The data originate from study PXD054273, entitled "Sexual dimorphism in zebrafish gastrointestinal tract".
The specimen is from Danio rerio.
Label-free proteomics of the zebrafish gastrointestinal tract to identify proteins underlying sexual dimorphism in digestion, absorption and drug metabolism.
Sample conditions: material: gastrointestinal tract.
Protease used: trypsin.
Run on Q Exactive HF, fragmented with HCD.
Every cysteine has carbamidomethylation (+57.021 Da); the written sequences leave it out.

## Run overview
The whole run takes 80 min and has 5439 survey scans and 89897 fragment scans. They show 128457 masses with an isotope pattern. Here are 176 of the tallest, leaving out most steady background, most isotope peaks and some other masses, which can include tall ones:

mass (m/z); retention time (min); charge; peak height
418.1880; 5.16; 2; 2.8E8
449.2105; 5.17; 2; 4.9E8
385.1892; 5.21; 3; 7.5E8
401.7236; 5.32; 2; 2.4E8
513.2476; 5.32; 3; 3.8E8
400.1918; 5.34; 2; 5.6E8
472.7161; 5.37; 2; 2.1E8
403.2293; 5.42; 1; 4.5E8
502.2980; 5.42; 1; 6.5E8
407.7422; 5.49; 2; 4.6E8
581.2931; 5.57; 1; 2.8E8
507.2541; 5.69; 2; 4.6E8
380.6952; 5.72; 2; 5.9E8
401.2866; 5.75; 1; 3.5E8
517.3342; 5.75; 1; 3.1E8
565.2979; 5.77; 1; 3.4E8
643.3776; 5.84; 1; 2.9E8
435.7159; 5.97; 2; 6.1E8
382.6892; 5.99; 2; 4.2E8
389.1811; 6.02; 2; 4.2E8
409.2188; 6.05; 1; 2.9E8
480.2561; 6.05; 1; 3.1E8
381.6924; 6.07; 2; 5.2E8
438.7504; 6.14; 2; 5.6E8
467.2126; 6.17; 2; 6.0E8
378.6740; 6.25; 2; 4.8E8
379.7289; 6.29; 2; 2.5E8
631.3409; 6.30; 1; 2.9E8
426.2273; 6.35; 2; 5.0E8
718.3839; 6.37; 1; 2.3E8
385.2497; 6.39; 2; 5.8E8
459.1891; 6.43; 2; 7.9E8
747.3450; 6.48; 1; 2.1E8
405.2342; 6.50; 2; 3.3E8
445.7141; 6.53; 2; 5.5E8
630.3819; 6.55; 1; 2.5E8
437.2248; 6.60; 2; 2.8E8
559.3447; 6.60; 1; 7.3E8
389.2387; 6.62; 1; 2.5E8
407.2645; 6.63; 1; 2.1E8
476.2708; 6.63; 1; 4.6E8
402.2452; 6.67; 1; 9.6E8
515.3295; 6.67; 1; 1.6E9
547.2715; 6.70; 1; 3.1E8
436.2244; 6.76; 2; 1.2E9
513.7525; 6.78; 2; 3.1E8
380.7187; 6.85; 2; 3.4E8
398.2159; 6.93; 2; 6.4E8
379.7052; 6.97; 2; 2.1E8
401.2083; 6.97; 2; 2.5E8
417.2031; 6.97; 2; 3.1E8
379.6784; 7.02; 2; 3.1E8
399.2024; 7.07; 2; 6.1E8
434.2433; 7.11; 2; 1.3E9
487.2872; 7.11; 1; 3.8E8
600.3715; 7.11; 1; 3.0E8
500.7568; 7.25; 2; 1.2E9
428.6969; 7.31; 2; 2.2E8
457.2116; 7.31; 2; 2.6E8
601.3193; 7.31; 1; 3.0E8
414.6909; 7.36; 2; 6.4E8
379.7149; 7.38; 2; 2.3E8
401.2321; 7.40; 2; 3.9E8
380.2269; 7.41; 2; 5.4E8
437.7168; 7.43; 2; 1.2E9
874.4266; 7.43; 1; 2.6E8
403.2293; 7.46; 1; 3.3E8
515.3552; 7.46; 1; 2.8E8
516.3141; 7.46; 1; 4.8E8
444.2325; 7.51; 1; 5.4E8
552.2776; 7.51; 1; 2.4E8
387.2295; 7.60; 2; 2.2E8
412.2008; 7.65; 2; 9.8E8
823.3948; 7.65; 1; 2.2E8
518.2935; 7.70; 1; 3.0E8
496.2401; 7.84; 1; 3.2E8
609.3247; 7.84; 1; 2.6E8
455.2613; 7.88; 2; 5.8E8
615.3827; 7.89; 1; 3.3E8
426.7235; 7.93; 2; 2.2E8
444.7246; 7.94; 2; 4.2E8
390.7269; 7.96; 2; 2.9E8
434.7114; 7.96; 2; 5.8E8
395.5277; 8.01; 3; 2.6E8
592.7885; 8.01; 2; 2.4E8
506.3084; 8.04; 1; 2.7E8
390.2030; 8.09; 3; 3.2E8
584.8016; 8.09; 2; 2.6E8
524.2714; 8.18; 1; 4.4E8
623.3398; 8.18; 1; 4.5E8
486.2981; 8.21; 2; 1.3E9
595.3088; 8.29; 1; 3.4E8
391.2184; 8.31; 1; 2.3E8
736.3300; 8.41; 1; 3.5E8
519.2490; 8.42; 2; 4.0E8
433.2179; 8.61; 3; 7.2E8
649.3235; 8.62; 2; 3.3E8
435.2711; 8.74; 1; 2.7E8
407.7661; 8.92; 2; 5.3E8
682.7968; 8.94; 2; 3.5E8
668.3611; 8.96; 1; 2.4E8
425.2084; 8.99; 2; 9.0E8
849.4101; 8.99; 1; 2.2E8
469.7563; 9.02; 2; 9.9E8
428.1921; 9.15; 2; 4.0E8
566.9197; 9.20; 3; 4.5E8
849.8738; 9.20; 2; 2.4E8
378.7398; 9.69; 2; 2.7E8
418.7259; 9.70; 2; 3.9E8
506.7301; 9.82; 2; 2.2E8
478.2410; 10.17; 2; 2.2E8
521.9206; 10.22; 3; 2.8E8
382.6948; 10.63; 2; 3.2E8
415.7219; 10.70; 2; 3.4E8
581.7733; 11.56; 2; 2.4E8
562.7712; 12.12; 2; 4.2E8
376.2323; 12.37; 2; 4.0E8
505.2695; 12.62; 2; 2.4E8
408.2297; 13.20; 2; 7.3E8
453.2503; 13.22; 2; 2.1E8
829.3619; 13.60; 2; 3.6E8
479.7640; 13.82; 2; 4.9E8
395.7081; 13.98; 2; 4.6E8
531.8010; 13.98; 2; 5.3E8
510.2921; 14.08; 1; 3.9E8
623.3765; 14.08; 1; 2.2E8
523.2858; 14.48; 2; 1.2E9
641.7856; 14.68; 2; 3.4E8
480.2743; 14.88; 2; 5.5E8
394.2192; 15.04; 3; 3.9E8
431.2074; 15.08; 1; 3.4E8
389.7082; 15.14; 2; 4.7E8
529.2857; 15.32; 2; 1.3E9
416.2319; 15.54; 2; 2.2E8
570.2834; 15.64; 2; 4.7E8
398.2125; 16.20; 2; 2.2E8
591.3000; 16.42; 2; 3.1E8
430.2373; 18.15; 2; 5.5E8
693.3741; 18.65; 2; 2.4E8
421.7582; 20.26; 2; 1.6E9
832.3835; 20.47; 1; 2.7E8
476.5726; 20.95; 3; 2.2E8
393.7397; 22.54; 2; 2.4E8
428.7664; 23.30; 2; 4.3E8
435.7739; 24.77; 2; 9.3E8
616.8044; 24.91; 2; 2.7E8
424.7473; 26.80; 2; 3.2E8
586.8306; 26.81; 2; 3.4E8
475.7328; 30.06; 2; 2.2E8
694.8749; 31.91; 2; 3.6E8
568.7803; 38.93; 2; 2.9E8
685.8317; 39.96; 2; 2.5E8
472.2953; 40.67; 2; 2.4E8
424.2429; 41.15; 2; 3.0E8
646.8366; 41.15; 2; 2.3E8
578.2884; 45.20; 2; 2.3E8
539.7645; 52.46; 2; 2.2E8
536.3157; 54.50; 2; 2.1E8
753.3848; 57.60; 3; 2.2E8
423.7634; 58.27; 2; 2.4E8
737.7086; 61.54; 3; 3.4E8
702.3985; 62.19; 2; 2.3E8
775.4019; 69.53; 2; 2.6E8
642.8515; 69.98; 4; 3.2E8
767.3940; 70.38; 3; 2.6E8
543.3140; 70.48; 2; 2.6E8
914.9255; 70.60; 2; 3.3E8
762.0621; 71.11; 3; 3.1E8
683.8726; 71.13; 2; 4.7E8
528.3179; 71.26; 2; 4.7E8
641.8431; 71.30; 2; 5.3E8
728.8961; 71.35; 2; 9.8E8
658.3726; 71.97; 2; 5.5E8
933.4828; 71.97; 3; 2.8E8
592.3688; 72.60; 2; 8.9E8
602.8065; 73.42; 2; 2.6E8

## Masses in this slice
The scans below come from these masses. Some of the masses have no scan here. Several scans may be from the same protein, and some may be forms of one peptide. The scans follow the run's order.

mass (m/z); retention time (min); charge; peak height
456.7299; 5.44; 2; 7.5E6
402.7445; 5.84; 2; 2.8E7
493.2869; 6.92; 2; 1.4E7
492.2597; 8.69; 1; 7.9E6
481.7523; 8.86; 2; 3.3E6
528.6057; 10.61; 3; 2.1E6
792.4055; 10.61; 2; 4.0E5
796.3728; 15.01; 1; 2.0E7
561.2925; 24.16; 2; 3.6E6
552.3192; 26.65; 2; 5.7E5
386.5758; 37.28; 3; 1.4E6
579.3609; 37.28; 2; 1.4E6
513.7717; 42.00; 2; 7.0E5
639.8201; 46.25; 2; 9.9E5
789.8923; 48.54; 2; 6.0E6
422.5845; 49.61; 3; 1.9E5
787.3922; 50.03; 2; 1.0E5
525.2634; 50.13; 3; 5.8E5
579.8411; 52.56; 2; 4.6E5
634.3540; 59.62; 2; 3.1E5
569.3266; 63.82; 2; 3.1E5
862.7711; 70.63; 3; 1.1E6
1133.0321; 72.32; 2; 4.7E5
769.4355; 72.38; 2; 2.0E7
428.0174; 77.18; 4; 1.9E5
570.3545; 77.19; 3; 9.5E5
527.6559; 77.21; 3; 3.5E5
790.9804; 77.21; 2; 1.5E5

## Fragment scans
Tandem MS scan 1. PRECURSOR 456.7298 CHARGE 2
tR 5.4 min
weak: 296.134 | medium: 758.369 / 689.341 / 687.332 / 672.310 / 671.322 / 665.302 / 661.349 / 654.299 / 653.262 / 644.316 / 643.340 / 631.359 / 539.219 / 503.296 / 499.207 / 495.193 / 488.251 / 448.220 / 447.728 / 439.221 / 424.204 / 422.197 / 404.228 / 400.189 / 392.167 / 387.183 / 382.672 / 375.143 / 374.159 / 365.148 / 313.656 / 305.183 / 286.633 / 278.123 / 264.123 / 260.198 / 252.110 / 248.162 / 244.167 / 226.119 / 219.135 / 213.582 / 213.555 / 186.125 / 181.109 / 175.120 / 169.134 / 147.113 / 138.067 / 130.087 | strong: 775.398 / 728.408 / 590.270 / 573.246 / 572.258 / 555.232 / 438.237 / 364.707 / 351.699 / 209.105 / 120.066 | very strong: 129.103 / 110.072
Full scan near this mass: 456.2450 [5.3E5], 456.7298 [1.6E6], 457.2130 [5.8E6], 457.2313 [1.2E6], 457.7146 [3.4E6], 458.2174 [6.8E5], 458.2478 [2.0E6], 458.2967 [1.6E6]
Sequence: HNENLGTK (0.99)
Source protein: Large ribosomal subunit protein uL1 (rpl10a, Q6PC69)
Assigned peaks: imm(H) = 110.072, y1-H2O = 129.103, y1-NH3 = 130.087, y1 = 147.113, y2 = 248.162, b2 = 252.110, b5-NH3^2 = 296.134, y3 = 305.183, p-H2O^2 = 447.728, p-NH3^2 = 448.220, b4 = 495.193, b5-H2O = 590.270, y6-H2O = 643.340, y6 = 661.349, b6 = 665.302, y7-NH3 = 758.369, y7 = 775.398

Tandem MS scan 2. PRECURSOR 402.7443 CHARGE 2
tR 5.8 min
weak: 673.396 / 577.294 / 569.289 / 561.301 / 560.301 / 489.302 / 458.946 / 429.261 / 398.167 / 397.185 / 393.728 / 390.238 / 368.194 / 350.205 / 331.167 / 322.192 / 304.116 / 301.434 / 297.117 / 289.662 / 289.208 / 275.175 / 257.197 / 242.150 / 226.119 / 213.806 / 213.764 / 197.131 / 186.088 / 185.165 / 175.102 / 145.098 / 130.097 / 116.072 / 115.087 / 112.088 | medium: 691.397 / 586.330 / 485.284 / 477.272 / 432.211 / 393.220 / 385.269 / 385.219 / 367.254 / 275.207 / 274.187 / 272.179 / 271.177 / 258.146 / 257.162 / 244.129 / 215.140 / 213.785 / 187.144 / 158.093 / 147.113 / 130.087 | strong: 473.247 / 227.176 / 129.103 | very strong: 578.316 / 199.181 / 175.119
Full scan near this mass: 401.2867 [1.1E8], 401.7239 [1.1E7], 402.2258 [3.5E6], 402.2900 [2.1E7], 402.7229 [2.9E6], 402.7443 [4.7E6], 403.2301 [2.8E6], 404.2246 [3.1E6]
Sequence: LITSDKK (0.98)
Source protein: Succinate--CoA ligase [ADP-forming] subunit beta, mitochondrial (sucla2, Q6PBI0)
Assigned peaks: y1-H2O = 129.103, y1-NH3 = 130.087, y1 = 147.113, a2 = 199.181, b2 = 227.176, y2-H2O = 257.197, y2 = 275.207, y5^2 = 289.662, TSD internal = 304.116, y3 = 390.238, TSDK internal = 432.211, y4 = 477.272, y5-H2O = 560.301, y5 = 578.316, y6-H2O = 673.396, y6 = 691.397

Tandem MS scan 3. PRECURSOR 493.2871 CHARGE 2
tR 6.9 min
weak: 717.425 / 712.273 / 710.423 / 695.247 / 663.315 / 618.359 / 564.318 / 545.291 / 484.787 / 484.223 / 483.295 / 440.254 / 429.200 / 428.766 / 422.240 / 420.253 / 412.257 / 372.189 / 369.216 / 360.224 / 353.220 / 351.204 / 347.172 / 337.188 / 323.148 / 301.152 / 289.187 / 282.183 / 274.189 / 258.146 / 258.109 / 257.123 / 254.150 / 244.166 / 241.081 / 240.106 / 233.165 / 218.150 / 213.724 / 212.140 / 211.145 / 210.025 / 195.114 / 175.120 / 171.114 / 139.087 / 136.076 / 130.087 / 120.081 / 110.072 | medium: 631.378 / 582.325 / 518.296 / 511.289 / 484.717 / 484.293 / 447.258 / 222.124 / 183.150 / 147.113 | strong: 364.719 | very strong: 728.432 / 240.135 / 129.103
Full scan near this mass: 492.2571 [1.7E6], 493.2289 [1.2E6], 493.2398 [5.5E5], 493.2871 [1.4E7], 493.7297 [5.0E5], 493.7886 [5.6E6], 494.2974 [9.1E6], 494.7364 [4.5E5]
Sequence: EKPLASAAAK (0.99)
Source protein: Transportin-3 (tnpo3, Q7ZW13)
Assigned peaks: y1-H2O = 129.103, y1-NH3 = 130.087, y1 = 147.113, PL-CO internal = 183.150, PL internal = 211.145, y2 = 218.150, b2-H2O = 240.135, b2 = 258.146, PLA internal = 282.183, y3 = 289.187, ASAA internal = 301.152, b3-H2O = 337.188, y4 = 360.224, y8^2 = 364.719, PLAS internal = 369.216, y9-NH3^2 = 420.253, y9^2 = 428.766, PLASA internal = 440.254, y5 = 447.258, PLASAA internal = 511.289, y6 = 518.296, y7 = 631.378, y8-H2O = 710.423, y8 = 728.432

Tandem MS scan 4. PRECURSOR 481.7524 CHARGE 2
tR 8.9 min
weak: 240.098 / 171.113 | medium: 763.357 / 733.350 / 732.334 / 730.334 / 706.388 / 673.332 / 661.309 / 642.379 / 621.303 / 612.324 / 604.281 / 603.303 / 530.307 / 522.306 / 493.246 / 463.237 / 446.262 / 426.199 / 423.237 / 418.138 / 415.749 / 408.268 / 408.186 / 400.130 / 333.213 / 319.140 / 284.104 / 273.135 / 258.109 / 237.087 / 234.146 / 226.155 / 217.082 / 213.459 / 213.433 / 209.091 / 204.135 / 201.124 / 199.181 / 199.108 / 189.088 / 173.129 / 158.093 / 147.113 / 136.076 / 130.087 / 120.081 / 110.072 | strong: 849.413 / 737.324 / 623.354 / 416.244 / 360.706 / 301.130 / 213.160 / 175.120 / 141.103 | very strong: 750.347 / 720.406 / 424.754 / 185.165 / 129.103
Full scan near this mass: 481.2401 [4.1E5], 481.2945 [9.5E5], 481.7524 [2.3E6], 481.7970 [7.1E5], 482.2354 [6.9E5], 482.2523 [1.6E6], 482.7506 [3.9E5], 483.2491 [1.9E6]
Sequence: LVEQCVSK (0.99)
Source protein: Dolichol-phosphate mannosyltransferase subunit 1 (dpm1, Q6DEJ9)
Assigned peaks: y1-H2O = 129.103, y1-NH3 = 130.087, y1 = 147.113, a2 = 185.165, b2 = 213.160, y2 = 234.146, y3 = 333.213, EQC-H2O internal = 400.130, EQC internal = 418.138, y4 = 493.246, y5-NH3 = 604.281, y5 = 621.303, y6-H2O = 732.334, y6 = 750.347, y7 = 849.413

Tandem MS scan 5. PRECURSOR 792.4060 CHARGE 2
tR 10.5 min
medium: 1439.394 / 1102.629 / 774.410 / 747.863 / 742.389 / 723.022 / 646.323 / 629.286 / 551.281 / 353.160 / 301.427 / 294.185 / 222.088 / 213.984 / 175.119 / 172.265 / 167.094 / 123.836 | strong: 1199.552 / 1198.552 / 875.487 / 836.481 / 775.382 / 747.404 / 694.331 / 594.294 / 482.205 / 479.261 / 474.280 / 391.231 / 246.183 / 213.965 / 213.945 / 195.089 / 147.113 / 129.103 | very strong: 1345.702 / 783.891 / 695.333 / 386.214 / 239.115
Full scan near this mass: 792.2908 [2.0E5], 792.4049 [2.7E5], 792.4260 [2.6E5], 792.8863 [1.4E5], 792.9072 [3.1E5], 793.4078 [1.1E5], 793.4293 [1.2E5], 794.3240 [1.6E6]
Sequence: THNENLGTKVDEVK (0.90)
Source protein: Large ribosomal subunit protein uL1 (rpl10a, Q6PC69)
Assigned peaks: y1-H2O = 129.103, y1 = 147.113, b2 = 239.115, y2 = 246.183, b3 = 353.160, b4 = 482.205, p-NH3^2 = 783.891, y8 = 875.487, y10 = 1102.629, y12 = 1345.702

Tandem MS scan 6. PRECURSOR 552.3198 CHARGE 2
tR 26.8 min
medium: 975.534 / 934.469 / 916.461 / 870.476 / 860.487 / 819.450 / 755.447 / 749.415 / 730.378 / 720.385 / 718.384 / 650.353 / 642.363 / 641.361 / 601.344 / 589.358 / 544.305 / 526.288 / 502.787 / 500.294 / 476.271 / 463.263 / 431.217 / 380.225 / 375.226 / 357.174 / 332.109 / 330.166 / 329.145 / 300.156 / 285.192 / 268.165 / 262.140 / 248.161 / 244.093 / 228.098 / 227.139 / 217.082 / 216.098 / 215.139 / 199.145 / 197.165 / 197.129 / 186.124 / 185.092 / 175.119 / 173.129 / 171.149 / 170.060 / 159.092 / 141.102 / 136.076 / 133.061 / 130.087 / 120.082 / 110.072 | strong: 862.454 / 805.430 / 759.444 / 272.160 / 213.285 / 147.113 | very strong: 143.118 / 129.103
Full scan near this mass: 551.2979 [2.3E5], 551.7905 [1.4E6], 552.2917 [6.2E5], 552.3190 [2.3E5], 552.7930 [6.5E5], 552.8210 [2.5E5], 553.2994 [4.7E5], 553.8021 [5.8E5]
Sequence: SELGKLTLDK (0.90)
Assigned peaks: y1-H2O = 129.103, y1-NH3 = 130.087, y1 = 147.113, b2 = 217.082, y2 = 262.140, b3 = 330.166, y3 = 375.226, y4 = 476.271, y9-NH3^2 = 500.294, y5 = 589.358

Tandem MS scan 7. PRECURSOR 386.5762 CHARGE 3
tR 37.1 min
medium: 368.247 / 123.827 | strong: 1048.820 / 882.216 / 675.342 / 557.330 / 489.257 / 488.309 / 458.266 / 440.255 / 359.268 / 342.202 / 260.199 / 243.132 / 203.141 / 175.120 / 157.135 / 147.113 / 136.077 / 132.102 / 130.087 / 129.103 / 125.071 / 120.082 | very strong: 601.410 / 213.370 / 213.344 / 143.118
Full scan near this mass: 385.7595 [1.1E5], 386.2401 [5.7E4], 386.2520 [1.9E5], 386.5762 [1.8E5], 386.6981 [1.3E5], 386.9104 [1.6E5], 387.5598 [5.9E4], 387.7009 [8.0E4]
Sequence: KEVTVLEVIK (0.99)
Source protein: Major vault protein (mvp, Q6P3L0)
Assigned peaks: y1-H2O = 129.103, y1-NH3 = 130.087, y1 = 147.113, y2 = 260.199, VLE internal = 342.202, y3 = 359.268, b4-H2O = 440.255, b4 = 458.266, y4 = 488.309, b5 = 557.330

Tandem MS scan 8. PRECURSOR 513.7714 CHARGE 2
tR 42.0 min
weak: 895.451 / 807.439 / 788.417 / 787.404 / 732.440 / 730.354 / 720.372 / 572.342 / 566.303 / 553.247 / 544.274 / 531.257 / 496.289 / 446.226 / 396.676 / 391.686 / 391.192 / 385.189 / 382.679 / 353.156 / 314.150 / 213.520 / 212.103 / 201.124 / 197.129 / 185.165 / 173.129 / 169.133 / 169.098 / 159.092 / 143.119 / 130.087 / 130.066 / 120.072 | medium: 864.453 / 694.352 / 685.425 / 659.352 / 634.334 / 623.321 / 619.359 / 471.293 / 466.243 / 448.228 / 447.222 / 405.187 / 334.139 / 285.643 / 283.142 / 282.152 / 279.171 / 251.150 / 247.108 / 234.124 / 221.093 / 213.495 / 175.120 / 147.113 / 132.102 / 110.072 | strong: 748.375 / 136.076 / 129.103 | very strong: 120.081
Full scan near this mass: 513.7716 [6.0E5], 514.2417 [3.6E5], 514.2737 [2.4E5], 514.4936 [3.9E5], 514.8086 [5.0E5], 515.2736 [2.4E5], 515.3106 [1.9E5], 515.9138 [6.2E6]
Sequence: LHGGTPANFL (0.99)
Source protein: Succinate--CoA ligase [ADP-forming] subunit beta, mitochondrial (sucla2, Q6PBI0)
Assigned peaks: imm(H) = 110.072, imm(F) = 120.081, y1 = 132.102, PA internal = 169.098, b2 = 251.150, y2 = 279.171, b6^2 = 282.152, PAN internal = 283.142, HGGT internal = 353.156, y4-NH3 = 447.222, b9^2 = 448.228, b5 = 466.243, y5-NH3 = 544.274, b7 = 634.334, b8-H2O = 730.354, b8 = 748.375, b9 = 895.451

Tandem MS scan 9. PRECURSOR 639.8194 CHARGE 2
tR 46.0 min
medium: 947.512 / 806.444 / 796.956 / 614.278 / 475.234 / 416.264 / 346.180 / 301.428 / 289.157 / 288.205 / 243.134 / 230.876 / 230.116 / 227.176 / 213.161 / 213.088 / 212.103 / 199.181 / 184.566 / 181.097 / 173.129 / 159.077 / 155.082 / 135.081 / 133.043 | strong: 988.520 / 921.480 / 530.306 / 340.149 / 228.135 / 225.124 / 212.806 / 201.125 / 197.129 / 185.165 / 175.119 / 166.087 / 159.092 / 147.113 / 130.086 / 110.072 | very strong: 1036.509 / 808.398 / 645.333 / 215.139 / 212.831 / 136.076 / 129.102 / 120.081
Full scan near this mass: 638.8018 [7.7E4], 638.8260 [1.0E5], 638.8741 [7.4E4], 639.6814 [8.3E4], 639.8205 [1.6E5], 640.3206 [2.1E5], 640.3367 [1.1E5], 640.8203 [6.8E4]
Sequence: ELDLYDNQIR (0.99)
Source protein: Protein phosphatase 1 regulatory subunit 7 (ppp1r7, Q32PL1)
Assigned peaks: imm(Y) = 136.076, y1 = 175.119, a2 = 215.139, b2-H2O = 225.124, b2 = 243.134, y2 = 288.205, b3-H2O = 340.149, y3 = 416.264, y4 = 530.306, y5 = 645.333, y6 = 808.398, y7 = 921.480, y8 = 1036.509

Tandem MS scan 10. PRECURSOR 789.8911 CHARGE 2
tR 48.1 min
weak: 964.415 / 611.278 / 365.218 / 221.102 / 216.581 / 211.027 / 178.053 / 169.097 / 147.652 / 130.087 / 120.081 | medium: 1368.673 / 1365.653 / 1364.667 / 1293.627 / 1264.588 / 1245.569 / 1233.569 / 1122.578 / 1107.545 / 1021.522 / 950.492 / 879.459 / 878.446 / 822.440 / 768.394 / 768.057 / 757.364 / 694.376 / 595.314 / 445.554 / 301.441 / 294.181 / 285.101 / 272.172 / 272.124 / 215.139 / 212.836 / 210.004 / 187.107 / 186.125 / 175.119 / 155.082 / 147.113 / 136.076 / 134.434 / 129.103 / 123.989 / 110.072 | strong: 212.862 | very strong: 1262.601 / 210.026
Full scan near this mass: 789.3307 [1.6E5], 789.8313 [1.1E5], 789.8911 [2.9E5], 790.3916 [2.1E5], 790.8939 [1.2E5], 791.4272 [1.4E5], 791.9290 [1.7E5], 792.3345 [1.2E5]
Sequence: DVGGGATAQQVTEAFK (0.99)
Source protein: Succinate--CoA ligase [ADP-forming] subunit beta, mitochondrial (sucla2, Q6PBI0)
Assigned peaks: imm(F) = 120.081, y1-H2O = 129.103, y1-NH3 = 130.087, y1 = 147.113, a2 = 187.107, b3 = 272.124, y2 = 294.181, y3 = 365.218, y5 = 595.314, b8-H2O = 611.278, y6 = 694.376, y7 = 822.440, y8 = 950.492, y9 = 1021.522, y10 = 1122.578, y14 = 1364.667

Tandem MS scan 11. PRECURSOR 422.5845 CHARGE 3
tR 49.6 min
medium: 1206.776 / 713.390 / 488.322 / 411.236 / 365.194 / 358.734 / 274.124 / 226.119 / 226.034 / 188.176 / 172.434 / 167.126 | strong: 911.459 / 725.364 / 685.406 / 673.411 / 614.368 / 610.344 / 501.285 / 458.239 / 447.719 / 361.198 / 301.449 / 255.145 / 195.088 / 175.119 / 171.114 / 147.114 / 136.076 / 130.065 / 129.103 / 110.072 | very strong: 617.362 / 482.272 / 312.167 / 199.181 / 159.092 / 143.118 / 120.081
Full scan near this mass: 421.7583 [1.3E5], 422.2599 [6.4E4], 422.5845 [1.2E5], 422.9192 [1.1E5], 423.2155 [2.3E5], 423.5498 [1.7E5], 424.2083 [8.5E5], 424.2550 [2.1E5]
Sequence: KVLCLAVAVGHV (0.99)
Source protein: Large ribosomal subunit protein uL1 (rpl10a, Q6PC69)
Assigned peaks: imm(H) = 110.072, y2 = 255.145, y3 = 312.167, AVGH internal = 365.194, y4 = 411.236, LCLA internal = 458.239, y5 = 482.272, b4 = 501.285, b5 = 614.368, b6 = 685.406

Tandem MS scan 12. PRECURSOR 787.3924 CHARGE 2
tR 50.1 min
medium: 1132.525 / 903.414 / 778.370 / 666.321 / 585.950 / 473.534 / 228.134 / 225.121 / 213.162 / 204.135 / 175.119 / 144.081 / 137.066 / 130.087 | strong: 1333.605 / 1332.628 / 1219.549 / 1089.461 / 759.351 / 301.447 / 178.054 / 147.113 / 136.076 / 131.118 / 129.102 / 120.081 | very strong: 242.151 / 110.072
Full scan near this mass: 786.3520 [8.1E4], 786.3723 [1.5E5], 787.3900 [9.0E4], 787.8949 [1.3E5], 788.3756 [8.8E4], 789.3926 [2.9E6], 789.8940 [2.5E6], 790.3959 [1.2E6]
Sequence: LQLSTQFDNWHGK (0.99)
Source protein: Beta-glucuronidase (gusb, F1QGS9)
Assigned peaks: imm(H) = 110.072, imm(F) = 120.081, y1-H2O = 129.102, y1-NH3 = 130.087, y1 = 147.113, y2 = 204.135, b2-NH3 = 225.121, b2 = 242.151, y7 = 903.414, y9 = 1132.525, y10 = 1219.549, y11 = 1332.628

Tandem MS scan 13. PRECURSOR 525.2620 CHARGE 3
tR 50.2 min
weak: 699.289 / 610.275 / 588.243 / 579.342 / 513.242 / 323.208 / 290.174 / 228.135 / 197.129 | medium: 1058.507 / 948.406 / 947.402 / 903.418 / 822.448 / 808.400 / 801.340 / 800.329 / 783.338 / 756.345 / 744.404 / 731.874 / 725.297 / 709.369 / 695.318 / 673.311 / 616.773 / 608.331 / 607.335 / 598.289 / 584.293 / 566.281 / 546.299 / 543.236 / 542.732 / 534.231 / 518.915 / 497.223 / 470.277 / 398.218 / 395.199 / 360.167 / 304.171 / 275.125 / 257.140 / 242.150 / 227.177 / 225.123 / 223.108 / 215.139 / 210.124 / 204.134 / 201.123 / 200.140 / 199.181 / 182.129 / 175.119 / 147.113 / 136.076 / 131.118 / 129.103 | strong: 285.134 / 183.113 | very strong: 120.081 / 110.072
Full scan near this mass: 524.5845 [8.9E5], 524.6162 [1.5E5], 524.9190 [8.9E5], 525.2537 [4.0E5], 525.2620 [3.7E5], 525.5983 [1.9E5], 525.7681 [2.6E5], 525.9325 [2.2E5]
The same neutral mass as scan 12, at another charge and at about the same time. Shared peaks include that scan's b2, y1, y2 and y7.
Sequence: LQLSTQFDNWHGK (0.99)
Source protein: Beta-glucuronidase (gusb, F1QGS9)
Assigned peaks: imm(H) = 110.072, imm(F) = 120.081, y1-H2O = 129.103, y1 = 147.113, y2 = 204.134, b2-NH3 = 225.123, b2 = 242.150, y10^2 = 610.275, y6 = 756.345, y7 = 903.418

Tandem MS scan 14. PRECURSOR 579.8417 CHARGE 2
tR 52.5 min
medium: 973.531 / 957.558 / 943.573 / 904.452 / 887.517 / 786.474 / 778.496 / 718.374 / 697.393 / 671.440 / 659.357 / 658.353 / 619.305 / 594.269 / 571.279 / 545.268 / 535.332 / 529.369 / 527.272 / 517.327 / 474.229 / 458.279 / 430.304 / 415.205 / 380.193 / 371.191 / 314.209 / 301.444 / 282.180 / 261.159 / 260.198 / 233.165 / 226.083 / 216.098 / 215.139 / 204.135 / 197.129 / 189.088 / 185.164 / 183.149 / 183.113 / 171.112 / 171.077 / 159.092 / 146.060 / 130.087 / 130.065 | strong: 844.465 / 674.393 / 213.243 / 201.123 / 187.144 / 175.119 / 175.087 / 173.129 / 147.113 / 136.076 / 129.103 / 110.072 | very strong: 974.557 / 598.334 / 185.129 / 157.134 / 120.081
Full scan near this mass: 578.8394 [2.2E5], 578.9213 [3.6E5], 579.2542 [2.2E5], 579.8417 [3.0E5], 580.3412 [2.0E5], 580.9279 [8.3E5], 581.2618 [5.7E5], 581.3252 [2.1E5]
Sequence: ALSTDAAVGLLK (0.99)
Source protein: Transportin-3 (tnpo3, Q7ZW13)
Assigned peaks: y1-H2O = 129.103, y1-NH3 = 130.087, y1 = 147.113, a2 = 157.134, b2 = 185.129, y2 = 260.198, y4 = 430.304, y5 = 529.369, y7 = 671.440, y8 = 786.474, y9 = 887.517, y10 = 974.557

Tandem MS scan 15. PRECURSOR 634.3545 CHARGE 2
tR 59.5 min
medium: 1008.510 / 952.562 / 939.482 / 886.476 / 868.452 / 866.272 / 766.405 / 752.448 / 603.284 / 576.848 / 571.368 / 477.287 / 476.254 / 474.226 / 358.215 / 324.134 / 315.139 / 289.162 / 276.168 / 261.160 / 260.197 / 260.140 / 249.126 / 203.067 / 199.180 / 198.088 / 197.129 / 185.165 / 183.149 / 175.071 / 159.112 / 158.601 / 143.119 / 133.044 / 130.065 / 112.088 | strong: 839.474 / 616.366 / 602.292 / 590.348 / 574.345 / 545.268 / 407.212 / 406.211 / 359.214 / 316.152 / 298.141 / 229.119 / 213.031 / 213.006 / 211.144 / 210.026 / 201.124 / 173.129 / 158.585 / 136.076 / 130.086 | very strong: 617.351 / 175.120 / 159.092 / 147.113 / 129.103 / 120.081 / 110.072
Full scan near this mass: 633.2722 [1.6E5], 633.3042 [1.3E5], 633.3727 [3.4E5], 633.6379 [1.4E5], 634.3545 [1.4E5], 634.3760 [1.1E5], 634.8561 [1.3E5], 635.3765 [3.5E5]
Sequence: DSLLSHIQNLK (0.99)
Source protein: Transportin-3 (tnpo3, Q7ZW13)
Assigned peaks: imm(H) = 110.072, y1-H2O = 129.103, y1-NH3 = 130.086, y1 = 147.113, a2 = 175.071, b2 = 203.067, y2 = 260.197, b3-H2O = 298.141, b3 = 316.152, y10^2 = 576.848, y6 = 752.448, b7 = 766.405, y7 = 839.474, y8 = 952.562, b9 = 1008.510

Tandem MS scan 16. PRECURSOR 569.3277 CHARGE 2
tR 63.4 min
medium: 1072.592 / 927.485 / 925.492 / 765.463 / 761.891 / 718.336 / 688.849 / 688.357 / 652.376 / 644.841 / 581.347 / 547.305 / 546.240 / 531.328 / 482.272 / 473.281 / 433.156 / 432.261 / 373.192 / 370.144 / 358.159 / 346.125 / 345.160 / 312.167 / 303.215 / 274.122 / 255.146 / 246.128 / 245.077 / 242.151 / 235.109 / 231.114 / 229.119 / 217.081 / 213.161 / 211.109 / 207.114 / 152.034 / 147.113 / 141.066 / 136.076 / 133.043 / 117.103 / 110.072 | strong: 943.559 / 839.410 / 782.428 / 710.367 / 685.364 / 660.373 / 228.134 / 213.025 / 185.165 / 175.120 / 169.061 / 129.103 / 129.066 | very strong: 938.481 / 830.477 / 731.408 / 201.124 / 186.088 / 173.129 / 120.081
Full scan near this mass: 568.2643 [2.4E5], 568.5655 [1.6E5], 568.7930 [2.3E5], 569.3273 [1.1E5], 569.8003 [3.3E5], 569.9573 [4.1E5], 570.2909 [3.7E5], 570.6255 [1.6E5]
Relative to scan 11, the neutral mass is about 128.09 Da lighter. Shared peaks include that scan's y2, y3 and y5. Shifted by that mass: that scan's b4 to 373.192 (b3 here).
Sequence: VLCLAVAVGHV (0.90)
Source protein: Large ribosomal subunit protein uL1 (rpl10a, Q6PC69)
Assigned peaks: imm(H) = 110.072, imm(C(cam)) = 133.043, a2 = 185.165, b2 = 213.161, y2 = 255.146, y3 = 312.167, b3 = 373.192, y5 = 482.272, y6 = 581.347, y7 = 652.376, y8 = 765.463, y9 = 925.492

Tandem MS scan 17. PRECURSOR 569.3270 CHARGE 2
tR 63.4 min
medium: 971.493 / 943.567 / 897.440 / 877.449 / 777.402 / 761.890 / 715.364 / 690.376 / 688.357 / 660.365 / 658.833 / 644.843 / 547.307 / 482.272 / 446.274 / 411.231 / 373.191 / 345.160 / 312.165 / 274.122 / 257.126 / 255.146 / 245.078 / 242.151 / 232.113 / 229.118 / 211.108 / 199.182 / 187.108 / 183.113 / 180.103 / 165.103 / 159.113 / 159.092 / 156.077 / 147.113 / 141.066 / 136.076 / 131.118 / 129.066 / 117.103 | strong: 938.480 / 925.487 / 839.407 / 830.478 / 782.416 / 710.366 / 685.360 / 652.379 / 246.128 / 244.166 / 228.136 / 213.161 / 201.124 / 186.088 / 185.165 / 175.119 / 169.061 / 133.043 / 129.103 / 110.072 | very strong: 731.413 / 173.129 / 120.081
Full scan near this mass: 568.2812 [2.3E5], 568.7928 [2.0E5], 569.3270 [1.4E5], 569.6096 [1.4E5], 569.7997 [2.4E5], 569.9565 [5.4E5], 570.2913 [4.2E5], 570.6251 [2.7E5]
The same precursor as scan 16 and at about the same time. Shared peaks include that scan's b2, b3, y2, y3, y5, y7 and y9.
Sequence: VLCLAVAVGHV (0.95)
Source protein: Large ribosomal subunit protein uL1 (rpl10a, Q6PC69)
Assigned peaks: imm(H) = 110.072, imm(C(cam)) = 133.043, a2 = 185.165, b2 = 213.161, y2 = 255.146, y3 = 312.165, b3 = 373.191, y4 = 411.231, y5 = 482.272, y7 = 652.379, y9 = 925.487

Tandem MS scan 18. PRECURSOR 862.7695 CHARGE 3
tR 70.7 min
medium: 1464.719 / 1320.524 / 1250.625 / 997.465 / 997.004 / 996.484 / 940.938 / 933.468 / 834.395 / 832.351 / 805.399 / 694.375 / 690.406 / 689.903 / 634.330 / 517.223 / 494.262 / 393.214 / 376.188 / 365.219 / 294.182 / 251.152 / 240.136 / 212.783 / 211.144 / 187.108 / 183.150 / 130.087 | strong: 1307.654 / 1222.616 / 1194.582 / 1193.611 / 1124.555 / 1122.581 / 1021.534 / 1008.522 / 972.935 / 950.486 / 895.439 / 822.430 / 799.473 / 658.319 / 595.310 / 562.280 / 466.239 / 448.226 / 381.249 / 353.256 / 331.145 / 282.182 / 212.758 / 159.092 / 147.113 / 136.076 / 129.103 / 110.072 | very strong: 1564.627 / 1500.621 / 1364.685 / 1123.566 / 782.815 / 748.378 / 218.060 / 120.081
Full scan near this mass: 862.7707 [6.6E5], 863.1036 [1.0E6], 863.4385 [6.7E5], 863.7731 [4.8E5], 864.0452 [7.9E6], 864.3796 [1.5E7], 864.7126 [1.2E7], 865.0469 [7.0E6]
Against scan 10, the neutral mass is about 1007.52 Da heavier. The peaks in common include that scan's y3, y5, y6, y7, y8, y9, y10 and y14.
Sequence: LHGGTPANFLDVGGGATAQQVTEAFK (0.99)
Source protein: Succinate--CoA ligase [ADP-forming] subunit beta, mitochondrial (sucla2, Q6PBI0)
Assigned peaks: imm(H) = 110.072, imm(F) = 120.081, y1-H2O = 129.103, y1-NH3 = 130.087, y1 = 147.113, b2 = 251.152, y2 = 294.182, y3 = 365.219, FLD internal = 376.188, b9^2 = 448.226, b5 = 466.239, y4 = 494.262, b11^2 = 562.280, y5 = 595.310, b7 = 634.330, PANFLD internal = 658.319, y6 = 694.375, b8 = 748.378, y7-NH3 = 805.399, y7 = 822.430, b9 = 895.439, y8-NH3 = 933.468, y8 = 950.486, b21^2 = 996.484, b10 = 1008.522, y9 = 1021.534, y10 = 1122.581, b11 = 1123.566, y11 = 1193.611, b12 = 1222.616, y12 = 1250.625, y13 = 1307.654, y14 = 1364.685, b16 = 1464.719

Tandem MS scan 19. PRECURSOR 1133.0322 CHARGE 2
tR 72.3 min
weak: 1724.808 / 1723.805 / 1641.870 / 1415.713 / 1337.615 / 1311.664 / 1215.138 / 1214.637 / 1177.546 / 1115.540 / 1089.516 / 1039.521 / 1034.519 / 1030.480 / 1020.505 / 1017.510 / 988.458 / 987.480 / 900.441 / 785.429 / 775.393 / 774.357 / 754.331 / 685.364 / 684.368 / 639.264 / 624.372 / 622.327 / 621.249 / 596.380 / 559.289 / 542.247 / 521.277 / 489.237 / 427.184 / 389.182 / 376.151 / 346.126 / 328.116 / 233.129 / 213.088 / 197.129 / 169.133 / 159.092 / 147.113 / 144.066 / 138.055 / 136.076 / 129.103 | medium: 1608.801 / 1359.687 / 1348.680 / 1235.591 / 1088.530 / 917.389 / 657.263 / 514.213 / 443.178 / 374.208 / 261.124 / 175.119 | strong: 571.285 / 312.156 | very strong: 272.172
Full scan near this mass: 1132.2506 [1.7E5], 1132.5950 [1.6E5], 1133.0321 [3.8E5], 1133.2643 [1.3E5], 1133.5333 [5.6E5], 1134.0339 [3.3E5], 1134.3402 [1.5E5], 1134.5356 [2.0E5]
Sequence: [Acetyl]-TSDPVDPYIFTSDTLPSDPR (0.99)
Source protein: Protein-glucosylgalactosylhydroxylysine glucosidase (pgghg, A0AB32TDX0)
Assigned peaks: imm(Y) = 136.076, b1 = 144.066, PV-CO internal = 169.133, y1 = 175.119, PV internal = 197.129, b2-H2O = 213.088, PY-CO internal = 233.129, PY internal = 261.124, y2 = 272.172, DPV internal = 312.156, b3-H2O = 328.116, b3 = 346.126, PYI internal = 374.208, DPY internal = 376.151, DPVD internal = 427.184, b4 = 443.178, DPYI internal = 489.237, PYIF internal = 521.277, b5 = 542.247, y5 = 571.285, PYIFT internal = 622.327, b6-H2O = 639.264, y6 = 684.368, b7 = 754.331, y7 = 785.429, y8 = 900.441, b8 = 917.389, y9 = 987.480, b9 = 1030.480, y10 = 1088.530, b10 = 1177.546, y11 = 1235.591, y12 = 1348.680, y14 = 1608.801, y15 = 1723.805, y15 iso1 = 1724.808

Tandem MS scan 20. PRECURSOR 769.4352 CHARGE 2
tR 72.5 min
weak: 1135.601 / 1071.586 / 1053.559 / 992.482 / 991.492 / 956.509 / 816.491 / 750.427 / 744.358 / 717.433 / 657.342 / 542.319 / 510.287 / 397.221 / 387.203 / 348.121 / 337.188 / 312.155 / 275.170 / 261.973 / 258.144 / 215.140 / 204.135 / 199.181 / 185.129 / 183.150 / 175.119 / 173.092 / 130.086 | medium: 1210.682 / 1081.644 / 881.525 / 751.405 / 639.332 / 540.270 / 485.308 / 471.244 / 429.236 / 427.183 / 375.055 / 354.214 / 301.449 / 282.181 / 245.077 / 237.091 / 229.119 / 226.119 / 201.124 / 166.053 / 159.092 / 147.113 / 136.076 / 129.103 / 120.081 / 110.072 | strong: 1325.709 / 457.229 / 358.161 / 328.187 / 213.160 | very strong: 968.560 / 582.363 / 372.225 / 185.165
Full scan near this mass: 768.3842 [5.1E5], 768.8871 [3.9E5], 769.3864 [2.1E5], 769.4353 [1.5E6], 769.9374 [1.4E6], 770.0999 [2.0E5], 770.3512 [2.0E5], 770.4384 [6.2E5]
Sequence: ELDVISLWPLPQK (0.75); alternatively none of these (0.25)
Assigned peaks: y1-H2O = 129.103, y1-NH3 = 130.086, y1 = 147.113, imm(W) = 159.092, VI-CO internal = 185.165, IS internal = 201.124, VI internal = 213.160, a2 = 215.140, PQ internal = 226.119, LD internal = 229.119, y2-NH3 = 258.144, y2 = 275.170, LDV internal = 328.187, y3-H2O = 354.214, b3 = 358.161, y3 = 372.225, SLW internal = 387.203, LWP internal = 397.221, a4 = 429.236, b4 = 457.229, y4 = 485.308, y5 = 582.363, b6-H2O = 639.332, b6 = 657.342, y7 = 881.525, b8 = 956.509, y8 = 968.560, b9 = 1053.559, y9 = 1081.644

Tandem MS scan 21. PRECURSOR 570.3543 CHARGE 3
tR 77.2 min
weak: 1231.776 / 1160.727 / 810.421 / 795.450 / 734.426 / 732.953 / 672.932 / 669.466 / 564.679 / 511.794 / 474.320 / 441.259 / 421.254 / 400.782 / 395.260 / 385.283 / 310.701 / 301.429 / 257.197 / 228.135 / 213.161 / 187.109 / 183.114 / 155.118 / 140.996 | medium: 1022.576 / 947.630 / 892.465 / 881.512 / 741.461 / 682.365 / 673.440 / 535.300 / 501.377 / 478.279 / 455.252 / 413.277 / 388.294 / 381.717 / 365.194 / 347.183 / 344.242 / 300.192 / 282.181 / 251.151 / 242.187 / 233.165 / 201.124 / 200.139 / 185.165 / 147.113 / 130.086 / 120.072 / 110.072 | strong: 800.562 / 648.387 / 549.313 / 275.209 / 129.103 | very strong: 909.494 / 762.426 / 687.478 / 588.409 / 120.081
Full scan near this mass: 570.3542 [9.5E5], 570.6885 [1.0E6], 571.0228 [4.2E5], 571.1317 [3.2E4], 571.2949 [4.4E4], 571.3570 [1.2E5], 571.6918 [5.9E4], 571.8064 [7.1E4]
Sequence: NIHLAVNFLVSLLKK (0.99)
Source protein: Large ribosomal subunit protein uL1 (rpl10a, Q6PC69)
Assigned peaks: imm(H) = 110.072, imm(F) = 120.081, y1-H2O = 129.103, y1-NH3 = 130.086, y1 = 147.113, SL-H2O internal = 183.114, LV-CO internal = 185.165, VS internal = 187.109, a2 = 200.139, SL internal = 201.124, LV internal = 213.161, b2 = 228.135, LK internal = 242.187, IH internal = 251.151, y2-H2O = 257.197, y2 = 275.209, LVS-H2O internal = 282.181, LVS internal = 300.192, y6^2 = 344.242, b3-H2O = 347.183, b3 = 365.194, b7^2 = 381.717, y3 = 388.294, y7^2 = 400.782, LVSL internal = 413.277, HLAV internal = 421.254, b8^2 = 455.252, y8^2 = 474.320, b4 = 478.279, y4 = 501.377, b9^2 = 511.794, b5 = 549.313, p-NH3^3 = 564.679, y5 = 588.409, b6 = 648.387, y6-H2O = 669.466, y12^2 = 672.932, y6 = 687.478, y13-NH3^2 = 732.953, y13^2 = 741.461, b7 = 762.426, y7 = 800.562, b8-NH3 = 892.465, b8 = 909.494, y8 = 947.630, b9 = 1022.576, y11 = 1231.776

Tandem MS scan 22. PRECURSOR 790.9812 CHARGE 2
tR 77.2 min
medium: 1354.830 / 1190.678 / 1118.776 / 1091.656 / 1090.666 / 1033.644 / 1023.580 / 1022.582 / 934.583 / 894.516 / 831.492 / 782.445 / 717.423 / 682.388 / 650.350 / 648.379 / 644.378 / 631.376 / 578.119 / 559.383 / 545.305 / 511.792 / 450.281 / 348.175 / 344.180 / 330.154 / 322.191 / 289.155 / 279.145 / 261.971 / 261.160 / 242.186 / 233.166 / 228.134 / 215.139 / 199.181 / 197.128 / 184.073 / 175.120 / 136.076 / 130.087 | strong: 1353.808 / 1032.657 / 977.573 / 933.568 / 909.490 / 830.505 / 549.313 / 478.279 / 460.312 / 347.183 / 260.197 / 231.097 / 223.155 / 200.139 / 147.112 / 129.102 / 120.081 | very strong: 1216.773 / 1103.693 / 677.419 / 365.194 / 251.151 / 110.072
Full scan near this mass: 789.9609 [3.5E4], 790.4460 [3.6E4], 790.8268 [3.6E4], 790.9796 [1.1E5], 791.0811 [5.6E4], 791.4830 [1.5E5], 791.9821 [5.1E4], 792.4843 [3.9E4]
Relative to scan 21, the neutral mass is about 128.09 Da lighter. The two peak together, so the shorter may have broken off the longer in the ion source. Shared peaks include scan 21's b3, b4, b5, b6, b8, b9, b9^2 and y1. Moved by the same mass, divided by the ion's charge: that scan's y3 to 260.197 (y2 here), y5 to 460.312 (y4 here), y6 to 559.383 (y5 here), y11 to 1103.693 (y10 here), y13^2 to 677.419 (y12^2 here).
Sequence: NIHLAVNFLVSLLK (0.99)
Source protein: Large ribosomal subunit protein uL1 (rpl10a, Q6PC69)
Assigned peaks: imm(H) = 110.072, imm(F) = 120.081, y1-H2O = 129.102, y1-NH3 = 130.087, y1 = 147.112, a2 = 200.139, IH-CO internal = 223.155, b2 = 228.134, FL-CO internal = 233.166, y2-H2O = 242.186, IH internal = 251.151, y2 = 260.197, FL internal = 261.160, b3-H2O = 347.183, b3 = 365.194, a4 = 450.281, y4 = 460.312, b4 = 478.279, b9^2 = 511.792, b5 = 549.313, y5 = 559.383, b6 = 648.379, y12^2 = 677.419, b8 = 909.490, y8 = 933.568, b9 = 1022.582, b9 iso1 = 1023.580, y9 = 1032.657, y10 = 1103.693, b11-H2O = 1190.678, y11 = 1216.773, y12 = 1353.808

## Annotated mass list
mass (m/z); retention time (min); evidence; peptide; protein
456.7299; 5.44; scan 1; HNENLGTK; rpl10a
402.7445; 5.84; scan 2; LITSDKK; sucla2
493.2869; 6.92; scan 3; EKPLASAAAK; tnpo3
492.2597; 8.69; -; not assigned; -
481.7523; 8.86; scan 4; LVEQCVSK; dpm1
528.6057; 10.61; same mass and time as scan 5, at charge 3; THNENLGTKVDEVK; rpl10a
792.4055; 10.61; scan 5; THNENLGTKVDEVK; rpl10a
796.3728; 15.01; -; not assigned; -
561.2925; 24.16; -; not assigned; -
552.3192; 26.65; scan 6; SELGKLTLDK; -
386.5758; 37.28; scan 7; KEVTVLEVIK; mvp
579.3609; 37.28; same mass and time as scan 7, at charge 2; KEVTVLEVIK; mvp
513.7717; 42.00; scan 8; LHGGTPANFL; sucla2
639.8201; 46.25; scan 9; ELDLYDNQIR; ppp1r7
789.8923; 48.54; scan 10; DVGGGATAQQVTEAFK; sucla2
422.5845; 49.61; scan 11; KVLCLAVAVGHV; rpl10a
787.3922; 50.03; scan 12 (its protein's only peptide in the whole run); LQLSTQFDNWHGK; gusb (rests on one peptide)
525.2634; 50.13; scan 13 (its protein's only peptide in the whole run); LQLSTQFDNWHGK; gusb (rests on one peptide)
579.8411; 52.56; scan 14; ALSTDAAVGLLK; tnpo3
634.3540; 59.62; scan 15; DSLLSHIQNLK; tnpo3
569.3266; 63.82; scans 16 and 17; VLCLAVAVGHV; rpl10a
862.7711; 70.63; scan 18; LHGGTPANFLDVGGGATAQQVTEAFK; sucla2
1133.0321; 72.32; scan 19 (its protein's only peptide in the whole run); [Acetyl]-TSDPVDPYIFTSDTLPSDPR; pgghg (rests on one peptide)
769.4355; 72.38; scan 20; ELDVISLWPLPQK (uncertain); -
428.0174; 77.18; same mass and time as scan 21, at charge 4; NIHLAVNFLVSLLKK; rpl10a
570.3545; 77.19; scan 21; NIHLAVNFLVSLLKK; rpl10a
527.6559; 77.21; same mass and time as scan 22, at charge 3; NIHLAVNFLVSLLK; rpl10a
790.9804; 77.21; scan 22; NIHLAVNFLVSLLK; rpl10a

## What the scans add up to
- Scans 1, 5, 11, 16, 17, 21 and 22: 6 peptides of Large ribosomal subunit protein uL1 (rpl10a, Q6PC69). These scans cover residues 138-151, 160-171 and 181-195 of its 216 residues.
- Scans 2, 8, 10 and 18: 4 peptides of Succinate--CoA ligase [ADP-forming] subunit beta, mitochondrial (sucla2, Q6PBI0). These scans cover residues 340-372 of its 466 residues.
- Scans 3, 14 and 15: 3 peptides of Transportin-3 (tnpo3, Q7ZW13). These scans cover residues 88-98, 512-521 and 552-563 of its 923 residues.